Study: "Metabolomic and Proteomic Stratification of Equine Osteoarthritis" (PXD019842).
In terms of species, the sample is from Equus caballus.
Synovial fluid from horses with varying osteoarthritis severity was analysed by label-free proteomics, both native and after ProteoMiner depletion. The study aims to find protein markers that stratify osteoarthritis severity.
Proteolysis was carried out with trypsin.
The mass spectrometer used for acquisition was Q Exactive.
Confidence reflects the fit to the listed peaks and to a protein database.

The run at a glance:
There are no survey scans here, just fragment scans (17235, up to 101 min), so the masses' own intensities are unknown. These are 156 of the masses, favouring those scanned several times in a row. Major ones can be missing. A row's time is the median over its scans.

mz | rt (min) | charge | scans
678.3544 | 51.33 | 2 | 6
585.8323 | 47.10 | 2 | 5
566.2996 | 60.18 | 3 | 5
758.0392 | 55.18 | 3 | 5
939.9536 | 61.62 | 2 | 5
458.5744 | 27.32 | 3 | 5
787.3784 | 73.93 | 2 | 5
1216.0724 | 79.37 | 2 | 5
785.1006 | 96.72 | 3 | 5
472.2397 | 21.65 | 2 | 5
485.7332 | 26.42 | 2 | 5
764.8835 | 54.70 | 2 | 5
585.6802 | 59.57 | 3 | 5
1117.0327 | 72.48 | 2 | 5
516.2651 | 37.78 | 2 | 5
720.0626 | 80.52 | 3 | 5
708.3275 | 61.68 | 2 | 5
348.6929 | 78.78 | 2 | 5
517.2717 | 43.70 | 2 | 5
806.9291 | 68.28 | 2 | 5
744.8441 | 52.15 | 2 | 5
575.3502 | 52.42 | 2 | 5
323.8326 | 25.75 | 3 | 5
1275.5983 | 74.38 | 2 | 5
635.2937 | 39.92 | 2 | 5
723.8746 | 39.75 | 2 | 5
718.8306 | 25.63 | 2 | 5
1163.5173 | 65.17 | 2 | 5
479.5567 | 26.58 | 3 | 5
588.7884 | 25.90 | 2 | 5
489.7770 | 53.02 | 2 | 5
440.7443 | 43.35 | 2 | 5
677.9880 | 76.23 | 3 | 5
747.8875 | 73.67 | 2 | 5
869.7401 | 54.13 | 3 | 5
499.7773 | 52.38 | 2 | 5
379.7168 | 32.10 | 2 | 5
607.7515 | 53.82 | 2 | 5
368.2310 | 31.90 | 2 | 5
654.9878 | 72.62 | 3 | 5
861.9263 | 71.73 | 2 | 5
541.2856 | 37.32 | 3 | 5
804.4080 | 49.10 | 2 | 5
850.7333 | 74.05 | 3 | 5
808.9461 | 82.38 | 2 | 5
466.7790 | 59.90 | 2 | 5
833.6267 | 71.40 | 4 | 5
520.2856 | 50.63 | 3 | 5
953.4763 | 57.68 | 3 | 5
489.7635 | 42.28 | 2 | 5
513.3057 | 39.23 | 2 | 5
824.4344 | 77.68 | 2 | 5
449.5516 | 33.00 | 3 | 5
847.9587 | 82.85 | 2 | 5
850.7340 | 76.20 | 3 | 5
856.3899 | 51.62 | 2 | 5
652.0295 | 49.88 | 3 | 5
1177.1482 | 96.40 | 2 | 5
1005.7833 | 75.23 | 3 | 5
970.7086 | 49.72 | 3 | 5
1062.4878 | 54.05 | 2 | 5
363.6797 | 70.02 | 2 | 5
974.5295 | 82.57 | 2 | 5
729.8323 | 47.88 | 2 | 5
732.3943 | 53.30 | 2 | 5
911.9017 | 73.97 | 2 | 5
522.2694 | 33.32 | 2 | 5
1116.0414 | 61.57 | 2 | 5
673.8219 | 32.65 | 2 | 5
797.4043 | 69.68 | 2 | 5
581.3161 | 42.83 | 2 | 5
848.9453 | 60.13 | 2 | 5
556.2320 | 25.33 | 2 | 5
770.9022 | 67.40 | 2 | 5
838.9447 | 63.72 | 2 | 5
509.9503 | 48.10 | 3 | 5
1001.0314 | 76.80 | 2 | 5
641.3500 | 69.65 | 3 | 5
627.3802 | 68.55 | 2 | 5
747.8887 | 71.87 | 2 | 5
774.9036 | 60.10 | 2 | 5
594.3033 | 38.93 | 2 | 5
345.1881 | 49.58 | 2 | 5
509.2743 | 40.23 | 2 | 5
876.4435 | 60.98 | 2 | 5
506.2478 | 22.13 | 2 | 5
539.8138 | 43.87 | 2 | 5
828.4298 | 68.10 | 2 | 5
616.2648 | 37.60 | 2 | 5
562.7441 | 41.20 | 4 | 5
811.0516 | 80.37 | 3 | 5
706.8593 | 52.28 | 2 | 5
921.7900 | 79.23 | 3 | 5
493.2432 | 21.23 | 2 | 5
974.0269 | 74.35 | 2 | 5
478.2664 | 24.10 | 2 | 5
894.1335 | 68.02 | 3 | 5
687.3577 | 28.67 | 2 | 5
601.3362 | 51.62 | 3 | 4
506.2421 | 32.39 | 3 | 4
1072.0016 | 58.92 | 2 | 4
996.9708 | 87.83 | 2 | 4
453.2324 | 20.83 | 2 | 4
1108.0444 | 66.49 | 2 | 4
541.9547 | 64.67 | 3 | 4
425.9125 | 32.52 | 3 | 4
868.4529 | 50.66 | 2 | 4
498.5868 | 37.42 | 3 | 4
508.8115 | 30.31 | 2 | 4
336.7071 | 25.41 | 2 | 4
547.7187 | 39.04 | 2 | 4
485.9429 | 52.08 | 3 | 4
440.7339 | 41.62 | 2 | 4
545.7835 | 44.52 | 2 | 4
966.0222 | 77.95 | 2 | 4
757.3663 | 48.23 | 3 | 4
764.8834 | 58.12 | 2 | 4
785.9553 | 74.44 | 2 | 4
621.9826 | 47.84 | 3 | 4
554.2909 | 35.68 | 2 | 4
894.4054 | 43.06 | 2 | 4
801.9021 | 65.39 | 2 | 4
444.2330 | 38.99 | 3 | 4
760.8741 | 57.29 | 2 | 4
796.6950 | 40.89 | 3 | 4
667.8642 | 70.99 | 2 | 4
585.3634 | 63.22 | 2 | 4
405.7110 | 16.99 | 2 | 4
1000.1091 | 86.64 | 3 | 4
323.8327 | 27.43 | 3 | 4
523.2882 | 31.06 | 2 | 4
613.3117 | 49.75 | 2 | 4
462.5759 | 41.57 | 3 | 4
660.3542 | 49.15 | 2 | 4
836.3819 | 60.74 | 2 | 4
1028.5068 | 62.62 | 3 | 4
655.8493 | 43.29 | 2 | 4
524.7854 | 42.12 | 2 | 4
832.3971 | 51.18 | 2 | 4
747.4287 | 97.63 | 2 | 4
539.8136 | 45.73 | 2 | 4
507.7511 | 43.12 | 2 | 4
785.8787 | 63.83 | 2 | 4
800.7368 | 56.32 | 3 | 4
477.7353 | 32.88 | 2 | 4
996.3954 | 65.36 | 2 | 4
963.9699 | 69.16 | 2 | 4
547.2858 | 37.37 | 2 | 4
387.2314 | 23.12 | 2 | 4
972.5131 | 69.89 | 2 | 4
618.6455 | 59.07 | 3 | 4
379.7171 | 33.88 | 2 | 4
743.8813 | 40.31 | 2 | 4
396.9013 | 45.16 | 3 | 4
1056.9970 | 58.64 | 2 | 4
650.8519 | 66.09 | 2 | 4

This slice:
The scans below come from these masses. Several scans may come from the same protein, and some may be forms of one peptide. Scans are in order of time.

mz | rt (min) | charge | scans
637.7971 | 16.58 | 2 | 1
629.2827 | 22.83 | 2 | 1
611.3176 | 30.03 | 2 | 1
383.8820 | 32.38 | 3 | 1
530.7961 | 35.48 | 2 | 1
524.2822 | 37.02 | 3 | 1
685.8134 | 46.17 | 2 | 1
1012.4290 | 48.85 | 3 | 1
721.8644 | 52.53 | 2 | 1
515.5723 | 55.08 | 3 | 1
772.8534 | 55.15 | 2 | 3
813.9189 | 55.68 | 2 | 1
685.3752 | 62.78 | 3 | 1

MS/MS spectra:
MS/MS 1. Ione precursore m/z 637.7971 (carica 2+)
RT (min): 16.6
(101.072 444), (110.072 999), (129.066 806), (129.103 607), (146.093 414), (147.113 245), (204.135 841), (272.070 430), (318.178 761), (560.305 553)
Peak annotations:
mz,ion
147.11,y1 +K
204.14,y2 +G
318.18,y3 +N
560.31,y5 +LE
129.10,y1-H2O
272.07,b2-NH3
101.07,a1
110.07,imm(H)
Candidates, best first:
  QC[Carbamidomethyl]TSTHLENGK (90%)

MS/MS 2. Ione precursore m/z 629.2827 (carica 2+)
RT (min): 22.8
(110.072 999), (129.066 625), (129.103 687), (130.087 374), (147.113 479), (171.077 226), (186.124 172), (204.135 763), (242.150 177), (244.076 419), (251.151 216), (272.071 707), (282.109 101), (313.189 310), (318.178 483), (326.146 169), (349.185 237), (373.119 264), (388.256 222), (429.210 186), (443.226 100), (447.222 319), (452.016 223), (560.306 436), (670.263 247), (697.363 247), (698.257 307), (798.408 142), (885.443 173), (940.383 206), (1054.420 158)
Compared with scan 1, this peptide measures about 17.03 Da lighter. Recurring here: scan 1's y1, y2, y3 and y5.
Peak annotations:
mz,ion
147.11,y1 +K
204.14,y2 +G
318.18,y3 +N
447.22,y4 +E
560.31,y5 +L
697.36,y6 +H
349.19,y6++
798.41,y7 +T
885.44,y8 +S
443.23,y8++
272.07,b2 +[Gln->pyro-Glu]-QC[Carbamidomethyl]
373.12,b3 +T
698.26,b6 +STH
940.38,b8 +LE
1054.42,b9 +N
129.10,y1-H2O
130.09,y1-NH3
186.12,y2-H2O
429.21,y4-H2O
244.08,a2
670.26,a6
251.15,internal HL
326.15,internal STH
110.07,imm(H)
Candidates, best first:
  [Gln->pyro-Glu]-QC[Carbamidomethyl]TSTHLENGK (99%)

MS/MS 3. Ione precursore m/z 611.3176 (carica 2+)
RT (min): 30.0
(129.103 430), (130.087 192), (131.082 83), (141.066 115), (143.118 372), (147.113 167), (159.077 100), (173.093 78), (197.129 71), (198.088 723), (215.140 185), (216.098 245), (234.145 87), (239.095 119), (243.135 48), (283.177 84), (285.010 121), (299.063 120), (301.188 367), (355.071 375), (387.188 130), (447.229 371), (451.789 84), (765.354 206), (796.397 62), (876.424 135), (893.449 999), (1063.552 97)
Peak annotations:
mz,ion
147.11,y1 +K
234.15,y2 +S
796.40,y7
893.45,y8 +P
447.23,y8++
1063.55,y10 +GI
159.08,b2 +AS
216.10,b3 +G
129.10,y1-H2O
130.09,y1-NH3
876.42,y8-NH3
141.07,b2-H2O
198.09,b3-H2O
131.08,a2
Candidates, best first:
  ASGIPDRFSGSK (99%)

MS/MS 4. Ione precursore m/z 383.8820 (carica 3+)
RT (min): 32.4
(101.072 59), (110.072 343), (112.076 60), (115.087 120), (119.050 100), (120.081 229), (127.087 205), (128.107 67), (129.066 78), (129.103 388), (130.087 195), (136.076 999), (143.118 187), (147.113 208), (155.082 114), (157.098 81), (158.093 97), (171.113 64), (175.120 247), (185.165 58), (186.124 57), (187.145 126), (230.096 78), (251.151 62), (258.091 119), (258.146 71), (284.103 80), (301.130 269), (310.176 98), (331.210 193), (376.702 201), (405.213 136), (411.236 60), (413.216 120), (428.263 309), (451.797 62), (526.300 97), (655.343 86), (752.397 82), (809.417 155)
Peak annotations:
mz,ion
147.11,y1 +K
413.22,y3 +HE
526.30,y4 +L
655.34,y5 +E
752.40,y6 +P
376.70,y6++
809.42,y7 +G
405.21,y7++
129.07,b2 +AG
129.10,y1-H2O
130.09,y1-NH3
258.15,y2-H2O
101.07,a2
110.07,imm(H)
Candidates, best first:
  AGIVGPELHEK (99%)

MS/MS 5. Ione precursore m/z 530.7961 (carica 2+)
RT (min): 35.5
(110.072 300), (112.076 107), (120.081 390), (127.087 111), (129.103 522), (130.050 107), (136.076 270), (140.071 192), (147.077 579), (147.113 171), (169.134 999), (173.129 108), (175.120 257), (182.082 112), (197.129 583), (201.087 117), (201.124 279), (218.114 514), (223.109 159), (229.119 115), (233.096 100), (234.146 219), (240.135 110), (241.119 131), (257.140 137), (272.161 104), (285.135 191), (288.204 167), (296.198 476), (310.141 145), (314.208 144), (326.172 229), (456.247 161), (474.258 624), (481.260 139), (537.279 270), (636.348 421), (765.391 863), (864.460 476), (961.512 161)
Peak annotations:
mz,ion
175.12,y1 +R
537.28,y4 +AYQ
636.35,y5 +V
765.39,y6 +E
864.46,y7 +V
961.51,y8 +P
481.26,y8++
197.13,b2 +VP
296.20,b3 +V
169.13,a2
201.12,internal VE-CO
229.12,internal VE
326.17,internal PVE
136.08,imm(Y)
Candidates, best first:
  VPVEVAYQR (99%)

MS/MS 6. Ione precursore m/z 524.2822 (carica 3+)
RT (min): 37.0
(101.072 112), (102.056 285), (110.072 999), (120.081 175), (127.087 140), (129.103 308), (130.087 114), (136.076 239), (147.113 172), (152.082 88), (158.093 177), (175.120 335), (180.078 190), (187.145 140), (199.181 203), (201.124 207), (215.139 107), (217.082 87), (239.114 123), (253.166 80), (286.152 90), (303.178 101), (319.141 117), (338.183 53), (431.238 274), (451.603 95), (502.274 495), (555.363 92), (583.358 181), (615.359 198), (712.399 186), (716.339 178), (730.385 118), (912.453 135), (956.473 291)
Peak annotations:
mz,ion
175.12,y1 +R
303.18,y2 +Q
431.24,y3 +Q
502.27,y4 +A
615.36,y5 +L
730.39,y6 +D
583.36,b5
712.40,b6 +E
956.47,b8 +ED
158.09,y1-NH3
286.15,y2-NH3
253.17,b2-NH3
127.09,b2-NH3++
555.36,a5
101.07,imm(Q)
102.06,imm(E)
Candidates, best first:
  LRELAEEDLAQQR (99%)

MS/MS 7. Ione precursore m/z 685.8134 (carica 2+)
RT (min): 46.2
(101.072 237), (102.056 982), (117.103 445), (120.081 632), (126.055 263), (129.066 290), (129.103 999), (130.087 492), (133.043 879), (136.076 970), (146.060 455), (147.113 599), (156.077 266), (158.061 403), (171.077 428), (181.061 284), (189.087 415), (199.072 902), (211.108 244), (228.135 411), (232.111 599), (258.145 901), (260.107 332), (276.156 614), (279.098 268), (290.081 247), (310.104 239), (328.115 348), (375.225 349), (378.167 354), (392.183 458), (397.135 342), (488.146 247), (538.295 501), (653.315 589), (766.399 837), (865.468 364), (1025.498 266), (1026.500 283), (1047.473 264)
Peak annotations:
mz,ion
147.11,y1 +K
276.16,y2 +E
375.23,y3 +V
653.32,y5 +DY
766.40,y6 +I
865.47,y7 +V
1025.50,y8 +C[Carbamidomethyl]
129.10,y1-H2O
130.09,y1-NH3
258.15,y2-H2O
199.07,b2-H2O
328.12,b3-H2O
488.15,b4-H2O
102.06,a1
189.09,a2
232.11,internal C[Carbamidomethyl]V-CO
260.11,internal C[Carbamidomethyl]V
279.10,internal DY
290.08,internal EC[Carbamidomethyl]
378.17,internal DYV
392.18,internal IDY
133.04,imm(C(cam))
136.08,imm(Y)
1026.50,y8 M+1
Candidates, best first:
  ESEC[Carbamidomethyl]VIDYVEK (99%)

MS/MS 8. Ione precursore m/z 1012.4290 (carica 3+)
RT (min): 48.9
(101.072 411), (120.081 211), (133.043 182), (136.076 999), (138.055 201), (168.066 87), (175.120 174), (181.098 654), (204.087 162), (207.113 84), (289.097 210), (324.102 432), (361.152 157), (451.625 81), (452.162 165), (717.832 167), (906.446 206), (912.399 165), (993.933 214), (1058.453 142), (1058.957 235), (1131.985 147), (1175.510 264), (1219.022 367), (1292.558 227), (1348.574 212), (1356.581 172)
Peak annotations:
mz,ion
175.12,y1 +R
906.45,y7
717.83,y11++
912.40,y14++ +TC[Carbamidomethyl]Q
993.93,y15++ +Y
1058.45,y16++ +E
1131.99,y17++ +F
1175.51,y18++ +S
1219.02,y19++ +S
1292.56,y20++ +F
1356.58,y21++ +Q
324.10,b2 +YC[Carbamidomethyl]
452.16,b3 +Q
289.10,internal C[Carbamidomethyl]Q
101.07,imm(Q)
120.08,imm(F)
133.04,imm(C(cam))
136.08,imm(Y)
1058.96,y16++ M+1
Candidates, best first:
  YC[Carbamidomethyl]QFSSFEYTC[Carbamidomethyl]QPC[Carbamidomethyl]RDQQTLC[Carbamidomethyl]TR (99%)

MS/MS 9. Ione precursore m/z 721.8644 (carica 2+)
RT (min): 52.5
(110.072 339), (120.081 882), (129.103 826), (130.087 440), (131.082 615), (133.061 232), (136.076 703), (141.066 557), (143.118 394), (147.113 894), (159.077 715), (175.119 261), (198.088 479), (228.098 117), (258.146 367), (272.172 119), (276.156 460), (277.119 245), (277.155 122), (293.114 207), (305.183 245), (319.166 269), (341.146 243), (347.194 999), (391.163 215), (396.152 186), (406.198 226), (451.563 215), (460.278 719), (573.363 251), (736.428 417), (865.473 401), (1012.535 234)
Peak annotations:
mz,ion
147.11,y1 +K
276.16,y2 +E
347.19,y3 +A
460.28,y4 +I
573.36,y5 +I
736.43,y6 +Y
865.47,y7 +E
1012.54,y8 +F
159.08,b2 +AS
129.10,y1-H2O
130.09,y1-NH3
258.15,y2-H2O
141.07,b2-H2O
198.09,b3-H2O
131.08,a2
277.12,internal FE
277.16,internal YI
293.11,internal EY
391.16,internal NFE
406.20,internal EYI
120.08,imm(F)
136.08,imm(Y)
Candidates, best first:
  ASGTNFEYIIAEK (99%)

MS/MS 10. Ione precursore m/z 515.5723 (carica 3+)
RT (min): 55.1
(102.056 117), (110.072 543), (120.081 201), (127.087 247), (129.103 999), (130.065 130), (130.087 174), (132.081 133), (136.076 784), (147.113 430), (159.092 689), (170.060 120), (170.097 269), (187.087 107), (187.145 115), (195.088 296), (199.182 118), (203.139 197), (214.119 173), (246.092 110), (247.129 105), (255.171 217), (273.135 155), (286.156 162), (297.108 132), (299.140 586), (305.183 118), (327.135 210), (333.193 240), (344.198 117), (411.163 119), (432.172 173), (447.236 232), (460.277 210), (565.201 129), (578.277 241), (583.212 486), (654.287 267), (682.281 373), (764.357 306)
Peak annotations:
mz,ion
147.11,y1 +K
333.19,y2 +W
447.24,y3 +N
578.28,y4 +M
764.36,y5 +W
195.09,b2 +HG
411.16,b4 +TD
583.21,b6 +DG
682.28,b7 +V
129.10,y1-H2O
130.09,y1-NH3
565.20,b6-H2O
654.29,a7
246.09,internal MN
286.16,internal VW
432.17,internal WMN
110.07,imm(H)
159.09,imm(W)
Candidates, best first:
  HGTDDGVVWMNWK (99%)

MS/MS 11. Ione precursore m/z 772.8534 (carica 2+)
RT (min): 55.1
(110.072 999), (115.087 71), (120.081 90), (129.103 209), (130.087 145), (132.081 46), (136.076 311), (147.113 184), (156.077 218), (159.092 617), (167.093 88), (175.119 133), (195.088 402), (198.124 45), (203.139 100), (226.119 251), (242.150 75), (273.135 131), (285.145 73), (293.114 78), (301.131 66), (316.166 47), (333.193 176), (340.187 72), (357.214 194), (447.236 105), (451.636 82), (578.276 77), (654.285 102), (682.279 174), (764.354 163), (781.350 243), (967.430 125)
The same neutral mass as scan 10, at another charge and at about the same time. The peaks in common include scan 10's b2, b7, y1, y2, y3, y4 and y5.
Peak annotations:
mz,ion
147.11,y1 +K
333.19,y2 +W
447.24,y3 +N
578.28,y4 +M
764.35,y5 +W
195.09,b2 +HG
682.28,b7
781.35,b8 +V
967.43,b9 +W
129.10,y1-H2O
130.09,y1-NH3
316.17,y2-NH3
167.09,a2
654.29,a7
273.14,internal NW-CO
301.13,internal NW
110.07,imm(H)
159.09,imm(W)
Candidates, best first:
  HGTDDGVVWMNWK (99%)

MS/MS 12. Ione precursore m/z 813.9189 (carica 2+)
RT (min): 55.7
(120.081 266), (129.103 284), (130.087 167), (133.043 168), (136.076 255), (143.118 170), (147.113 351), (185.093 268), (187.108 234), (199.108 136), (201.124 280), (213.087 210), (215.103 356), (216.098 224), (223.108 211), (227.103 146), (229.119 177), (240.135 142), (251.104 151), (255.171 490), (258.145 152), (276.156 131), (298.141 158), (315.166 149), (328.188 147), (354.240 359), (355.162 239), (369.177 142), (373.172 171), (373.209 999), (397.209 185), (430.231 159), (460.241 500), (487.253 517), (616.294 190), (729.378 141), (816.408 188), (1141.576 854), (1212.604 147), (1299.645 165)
Peak annotations:
mz,ion
147.11,y1 +K
430.23,y4 +PEG
487.25,y5 +G
616.29,y6 +E
729.38,y7 +L
816.41,y8 +S
1141.58,y11 +PDL
1212.60,y12 +A
1299.65,y13 +S
215.10,b2 +VD
328.19,b3 +I
129.10,y1-H2O
130.09,y1-NH3
315.17,y3-H2O
397.21,b4-H2O
187.11,a2
Candidates, best first:
  VDISAPDLSLEGPEGK (98%)

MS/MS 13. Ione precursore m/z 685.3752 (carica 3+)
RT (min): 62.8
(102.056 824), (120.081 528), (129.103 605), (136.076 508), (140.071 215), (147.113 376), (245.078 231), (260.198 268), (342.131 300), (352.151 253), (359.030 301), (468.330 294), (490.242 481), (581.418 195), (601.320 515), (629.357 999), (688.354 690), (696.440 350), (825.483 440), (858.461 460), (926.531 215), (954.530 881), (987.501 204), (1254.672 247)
Peak annotations:
mz,ion
147.11,y1 +K
260.20,y2 +L
601.32,y5 +PDE
688.35,y6 +S
858.46,y8 +GI
987.50,y9 +E
468.33,b4
581.42,b5 +L
696.44,b6 +D
825.48,b7 +E
954.53,b8 +E
129.10,y1-H2O
926.53,a8
245.08,internal DE
342.13,internal PDE
102.06,imm(E)
Candidates, best first:
  RLVVLDEELEGISPDELK (99%)

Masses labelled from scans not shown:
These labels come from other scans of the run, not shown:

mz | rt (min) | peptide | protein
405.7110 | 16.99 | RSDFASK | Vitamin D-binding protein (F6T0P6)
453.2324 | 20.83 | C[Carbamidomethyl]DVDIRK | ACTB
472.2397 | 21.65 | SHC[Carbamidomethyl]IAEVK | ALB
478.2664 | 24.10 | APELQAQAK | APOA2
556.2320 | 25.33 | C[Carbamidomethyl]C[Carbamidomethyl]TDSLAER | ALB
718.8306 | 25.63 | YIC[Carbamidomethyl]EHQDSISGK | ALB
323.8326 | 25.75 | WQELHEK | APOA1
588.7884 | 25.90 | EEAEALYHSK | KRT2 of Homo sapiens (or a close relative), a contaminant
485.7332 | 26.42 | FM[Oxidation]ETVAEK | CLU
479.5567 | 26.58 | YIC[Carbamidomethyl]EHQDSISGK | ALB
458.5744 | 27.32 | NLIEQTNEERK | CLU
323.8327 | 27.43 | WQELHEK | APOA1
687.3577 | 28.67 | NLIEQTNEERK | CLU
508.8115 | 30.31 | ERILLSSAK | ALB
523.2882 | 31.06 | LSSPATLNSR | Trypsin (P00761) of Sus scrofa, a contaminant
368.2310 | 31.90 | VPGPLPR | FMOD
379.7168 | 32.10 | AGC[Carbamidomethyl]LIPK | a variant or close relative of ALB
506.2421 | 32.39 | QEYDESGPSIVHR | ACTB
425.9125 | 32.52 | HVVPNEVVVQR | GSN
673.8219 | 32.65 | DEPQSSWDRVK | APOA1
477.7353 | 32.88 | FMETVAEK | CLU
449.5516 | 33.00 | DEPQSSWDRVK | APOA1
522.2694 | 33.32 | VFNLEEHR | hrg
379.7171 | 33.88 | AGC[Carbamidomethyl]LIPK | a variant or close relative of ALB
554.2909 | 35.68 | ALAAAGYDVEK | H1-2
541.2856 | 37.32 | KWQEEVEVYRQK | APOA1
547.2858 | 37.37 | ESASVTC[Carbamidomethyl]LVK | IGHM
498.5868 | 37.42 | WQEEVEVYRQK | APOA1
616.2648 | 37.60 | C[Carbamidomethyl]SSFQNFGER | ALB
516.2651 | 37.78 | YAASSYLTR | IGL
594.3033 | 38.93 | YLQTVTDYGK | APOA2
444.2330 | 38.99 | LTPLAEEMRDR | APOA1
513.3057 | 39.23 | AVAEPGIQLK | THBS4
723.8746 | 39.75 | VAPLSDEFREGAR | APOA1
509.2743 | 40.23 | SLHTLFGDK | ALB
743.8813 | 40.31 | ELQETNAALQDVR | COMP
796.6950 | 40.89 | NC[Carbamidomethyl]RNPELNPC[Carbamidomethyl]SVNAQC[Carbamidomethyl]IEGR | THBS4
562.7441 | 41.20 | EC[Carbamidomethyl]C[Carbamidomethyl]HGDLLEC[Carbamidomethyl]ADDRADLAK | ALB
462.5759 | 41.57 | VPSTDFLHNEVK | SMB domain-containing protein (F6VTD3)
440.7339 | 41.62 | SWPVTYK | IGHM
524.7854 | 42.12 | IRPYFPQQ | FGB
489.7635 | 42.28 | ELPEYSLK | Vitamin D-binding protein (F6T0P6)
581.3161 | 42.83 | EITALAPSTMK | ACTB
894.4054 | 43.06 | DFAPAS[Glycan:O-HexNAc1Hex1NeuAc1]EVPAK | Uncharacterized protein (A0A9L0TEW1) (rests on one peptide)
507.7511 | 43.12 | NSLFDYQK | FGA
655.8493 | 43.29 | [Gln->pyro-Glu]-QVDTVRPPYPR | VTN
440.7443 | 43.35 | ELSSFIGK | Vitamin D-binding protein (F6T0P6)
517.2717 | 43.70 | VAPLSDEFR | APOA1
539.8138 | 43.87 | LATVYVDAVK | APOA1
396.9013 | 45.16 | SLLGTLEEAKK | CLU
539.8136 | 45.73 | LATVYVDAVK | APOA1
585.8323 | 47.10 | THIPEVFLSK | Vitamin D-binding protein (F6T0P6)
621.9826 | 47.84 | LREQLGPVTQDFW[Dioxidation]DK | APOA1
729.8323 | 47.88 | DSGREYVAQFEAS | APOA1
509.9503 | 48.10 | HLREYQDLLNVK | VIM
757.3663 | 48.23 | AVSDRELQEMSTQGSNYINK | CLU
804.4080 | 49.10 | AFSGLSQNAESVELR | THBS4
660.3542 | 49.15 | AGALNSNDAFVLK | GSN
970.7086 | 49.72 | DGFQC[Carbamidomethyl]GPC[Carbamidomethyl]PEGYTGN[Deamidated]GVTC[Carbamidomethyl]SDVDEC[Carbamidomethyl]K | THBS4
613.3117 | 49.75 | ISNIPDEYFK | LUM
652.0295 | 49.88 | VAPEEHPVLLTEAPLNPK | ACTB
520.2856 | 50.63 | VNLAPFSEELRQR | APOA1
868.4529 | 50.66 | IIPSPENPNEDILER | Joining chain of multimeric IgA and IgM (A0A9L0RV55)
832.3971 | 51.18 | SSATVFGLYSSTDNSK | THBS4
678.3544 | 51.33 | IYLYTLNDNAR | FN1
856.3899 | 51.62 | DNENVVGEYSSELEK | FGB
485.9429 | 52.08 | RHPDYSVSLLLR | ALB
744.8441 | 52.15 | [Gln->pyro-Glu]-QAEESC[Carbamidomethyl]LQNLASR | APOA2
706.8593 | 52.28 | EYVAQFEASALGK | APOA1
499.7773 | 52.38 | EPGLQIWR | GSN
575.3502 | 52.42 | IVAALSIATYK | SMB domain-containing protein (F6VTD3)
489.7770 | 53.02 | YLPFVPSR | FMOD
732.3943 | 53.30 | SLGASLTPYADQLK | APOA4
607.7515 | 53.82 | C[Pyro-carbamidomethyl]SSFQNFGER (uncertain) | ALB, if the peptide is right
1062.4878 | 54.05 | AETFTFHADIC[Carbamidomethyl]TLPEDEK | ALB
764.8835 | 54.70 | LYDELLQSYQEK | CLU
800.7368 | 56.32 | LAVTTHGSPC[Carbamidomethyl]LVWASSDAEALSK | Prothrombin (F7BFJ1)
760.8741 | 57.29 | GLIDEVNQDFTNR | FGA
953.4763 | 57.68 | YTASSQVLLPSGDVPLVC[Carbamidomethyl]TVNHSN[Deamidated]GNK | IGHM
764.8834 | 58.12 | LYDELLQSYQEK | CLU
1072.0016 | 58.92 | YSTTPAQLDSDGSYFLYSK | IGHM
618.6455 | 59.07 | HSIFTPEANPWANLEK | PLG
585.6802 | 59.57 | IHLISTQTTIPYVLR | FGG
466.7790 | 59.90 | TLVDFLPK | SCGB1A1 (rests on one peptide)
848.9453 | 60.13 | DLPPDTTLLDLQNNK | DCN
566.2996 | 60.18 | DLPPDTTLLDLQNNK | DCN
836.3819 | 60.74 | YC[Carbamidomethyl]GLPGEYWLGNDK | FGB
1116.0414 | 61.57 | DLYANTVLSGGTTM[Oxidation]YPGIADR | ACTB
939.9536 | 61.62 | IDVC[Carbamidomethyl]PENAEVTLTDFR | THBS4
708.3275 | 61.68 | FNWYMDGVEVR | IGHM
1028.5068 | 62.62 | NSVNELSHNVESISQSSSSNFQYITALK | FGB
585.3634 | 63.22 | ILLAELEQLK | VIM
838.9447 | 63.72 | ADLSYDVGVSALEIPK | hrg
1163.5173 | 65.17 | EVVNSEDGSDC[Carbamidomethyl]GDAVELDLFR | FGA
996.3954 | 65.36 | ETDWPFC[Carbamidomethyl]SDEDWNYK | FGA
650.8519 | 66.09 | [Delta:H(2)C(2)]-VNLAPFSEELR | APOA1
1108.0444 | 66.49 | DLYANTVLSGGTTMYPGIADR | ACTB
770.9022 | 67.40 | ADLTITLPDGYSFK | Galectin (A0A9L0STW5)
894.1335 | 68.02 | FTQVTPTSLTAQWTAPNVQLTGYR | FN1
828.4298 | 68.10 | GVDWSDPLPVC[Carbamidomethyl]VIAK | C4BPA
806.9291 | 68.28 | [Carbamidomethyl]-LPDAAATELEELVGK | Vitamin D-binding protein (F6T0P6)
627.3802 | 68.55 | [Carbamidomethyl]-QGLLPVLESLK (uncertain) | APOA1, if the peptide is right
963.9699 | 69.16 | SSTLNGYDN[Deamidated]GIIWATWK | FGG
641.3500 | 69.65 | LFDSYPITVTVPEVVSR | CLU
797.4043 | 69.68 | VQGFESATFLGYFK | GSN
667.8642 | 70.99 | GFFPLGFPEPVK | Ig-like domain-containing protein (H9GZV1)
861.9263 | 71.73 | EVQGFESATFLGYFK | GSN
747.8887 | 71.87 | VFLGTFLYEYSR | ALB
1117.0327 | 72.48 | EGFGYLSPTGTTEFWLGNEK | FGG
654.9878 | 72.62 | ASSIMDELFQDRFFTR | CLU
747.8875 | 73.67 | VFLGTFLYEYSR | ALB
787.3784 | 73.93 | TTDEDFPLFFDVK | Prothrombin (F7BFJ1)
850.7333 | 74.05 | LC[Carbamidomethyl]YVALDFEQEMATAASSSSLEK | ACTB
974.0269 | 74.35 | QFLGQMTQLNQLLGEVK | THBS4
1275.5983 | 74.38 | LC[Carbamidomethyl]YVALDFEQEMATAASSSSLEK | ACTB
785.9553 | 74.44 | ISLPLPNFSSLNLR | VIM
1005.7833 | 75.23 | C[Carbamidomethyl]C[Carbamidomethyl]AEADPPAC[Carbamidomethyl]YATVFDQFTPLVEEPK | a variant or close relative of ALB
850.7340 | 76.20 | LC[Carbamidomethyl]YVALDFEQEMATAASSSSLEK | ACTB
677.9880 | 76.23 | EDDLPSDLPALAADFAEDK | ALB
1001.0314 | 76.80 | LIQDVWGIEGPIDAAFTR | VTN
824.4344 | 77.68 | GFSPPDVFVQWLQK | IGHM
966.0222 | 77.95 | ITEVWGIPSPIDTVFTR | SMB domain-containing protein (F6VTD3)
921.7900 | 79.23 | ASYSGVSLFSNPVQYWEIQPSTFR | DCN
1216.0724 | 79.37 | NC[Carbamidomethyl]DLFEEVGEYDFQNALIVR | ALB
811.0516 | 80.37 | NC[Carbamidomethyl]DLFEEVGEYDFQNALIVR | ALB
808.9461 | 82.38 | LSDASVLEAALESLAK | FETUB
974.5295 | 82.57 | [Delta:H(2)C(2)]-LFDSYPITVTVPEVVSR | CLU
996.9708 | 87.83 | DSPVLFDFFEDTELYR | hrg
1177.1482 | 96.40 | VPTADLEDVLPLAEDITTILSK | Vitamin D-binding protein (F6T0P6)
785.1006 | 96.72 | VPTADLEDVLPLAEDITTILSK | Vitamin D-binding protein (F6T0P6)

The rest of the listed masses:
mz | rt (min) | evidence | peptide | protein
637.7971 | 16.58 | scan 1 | QC[Carbamidomethyl]TSTHLENGK | a variant or close relative of CFH
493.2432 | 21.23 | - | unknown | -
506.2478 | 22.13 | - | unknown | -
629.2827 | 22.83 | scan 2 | [Gln->pyro-Glu]-QC[Carbamidomethyl]TSTHLENGK | a variant or close relative of CFH
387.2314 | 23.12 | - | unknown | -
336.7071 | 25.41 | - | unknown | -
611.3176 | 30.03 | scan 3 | ASGIPDRFSGSK | a variant or close relative of IGL
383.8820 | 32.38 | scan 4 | AGIVGPELHEK | PLEC
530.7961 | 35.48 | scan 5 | VPVEVAYQR | PLEC
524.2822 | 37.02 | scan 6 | LRELAEEDLAQQR | PLEC
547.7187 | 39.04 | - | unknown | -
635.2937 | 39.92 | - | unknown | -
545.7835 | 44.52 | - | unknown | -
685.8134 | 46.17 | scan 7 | ESEC[Carbamidomethyl]VIDYVEK | ALDH1L1
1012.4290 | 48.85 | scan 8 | YC[Carbamidomethyl]QFSSFEYTC[Carbamidomethyl]QPC[Carbamidomethyl]RDQQTLC[Carbamidomethyl]TR | DKK3
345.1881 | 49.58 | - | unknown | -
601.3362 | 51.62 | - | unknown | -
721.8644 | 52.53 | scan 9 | ASGTNFEYIIAEK | ECHS1
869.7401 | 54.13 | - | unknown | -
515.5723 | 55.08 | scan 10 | HGTDDGVVWMNWK | FGB
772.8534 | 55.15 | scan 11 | HGTDDGVVWMNWK | FGB
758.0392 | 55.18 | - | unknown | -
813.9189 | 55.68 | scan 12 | VDISAPDLSLEGPEGK | AHNAK
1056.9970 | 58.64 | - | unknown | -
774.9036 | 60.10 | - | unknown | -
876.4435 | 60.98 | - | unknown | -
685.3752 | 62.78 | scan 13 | RLVVLDEELEGISPDELK | Glia maturation factor (A0A9R1SQM9)
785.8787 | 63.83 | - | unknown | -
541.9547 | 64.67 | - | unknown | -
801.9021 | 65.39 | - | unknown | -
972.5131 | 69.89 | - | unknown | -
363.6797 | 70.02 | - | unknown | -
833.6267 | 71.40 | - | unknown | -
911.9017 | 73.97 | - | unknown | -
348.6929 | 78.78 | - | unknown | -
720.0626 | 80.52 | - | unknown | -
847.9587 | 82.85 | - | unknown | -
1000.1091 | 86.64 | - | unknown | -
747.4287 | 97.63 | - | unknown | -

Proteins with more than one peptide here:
- Scans 4, 5 and 6: 3 peptides of Plectin (PLEC, A0A9L0RSR0). These scans cover residues 2523-2535, 3054-3062 and 3645-3655 of its 4777 residues.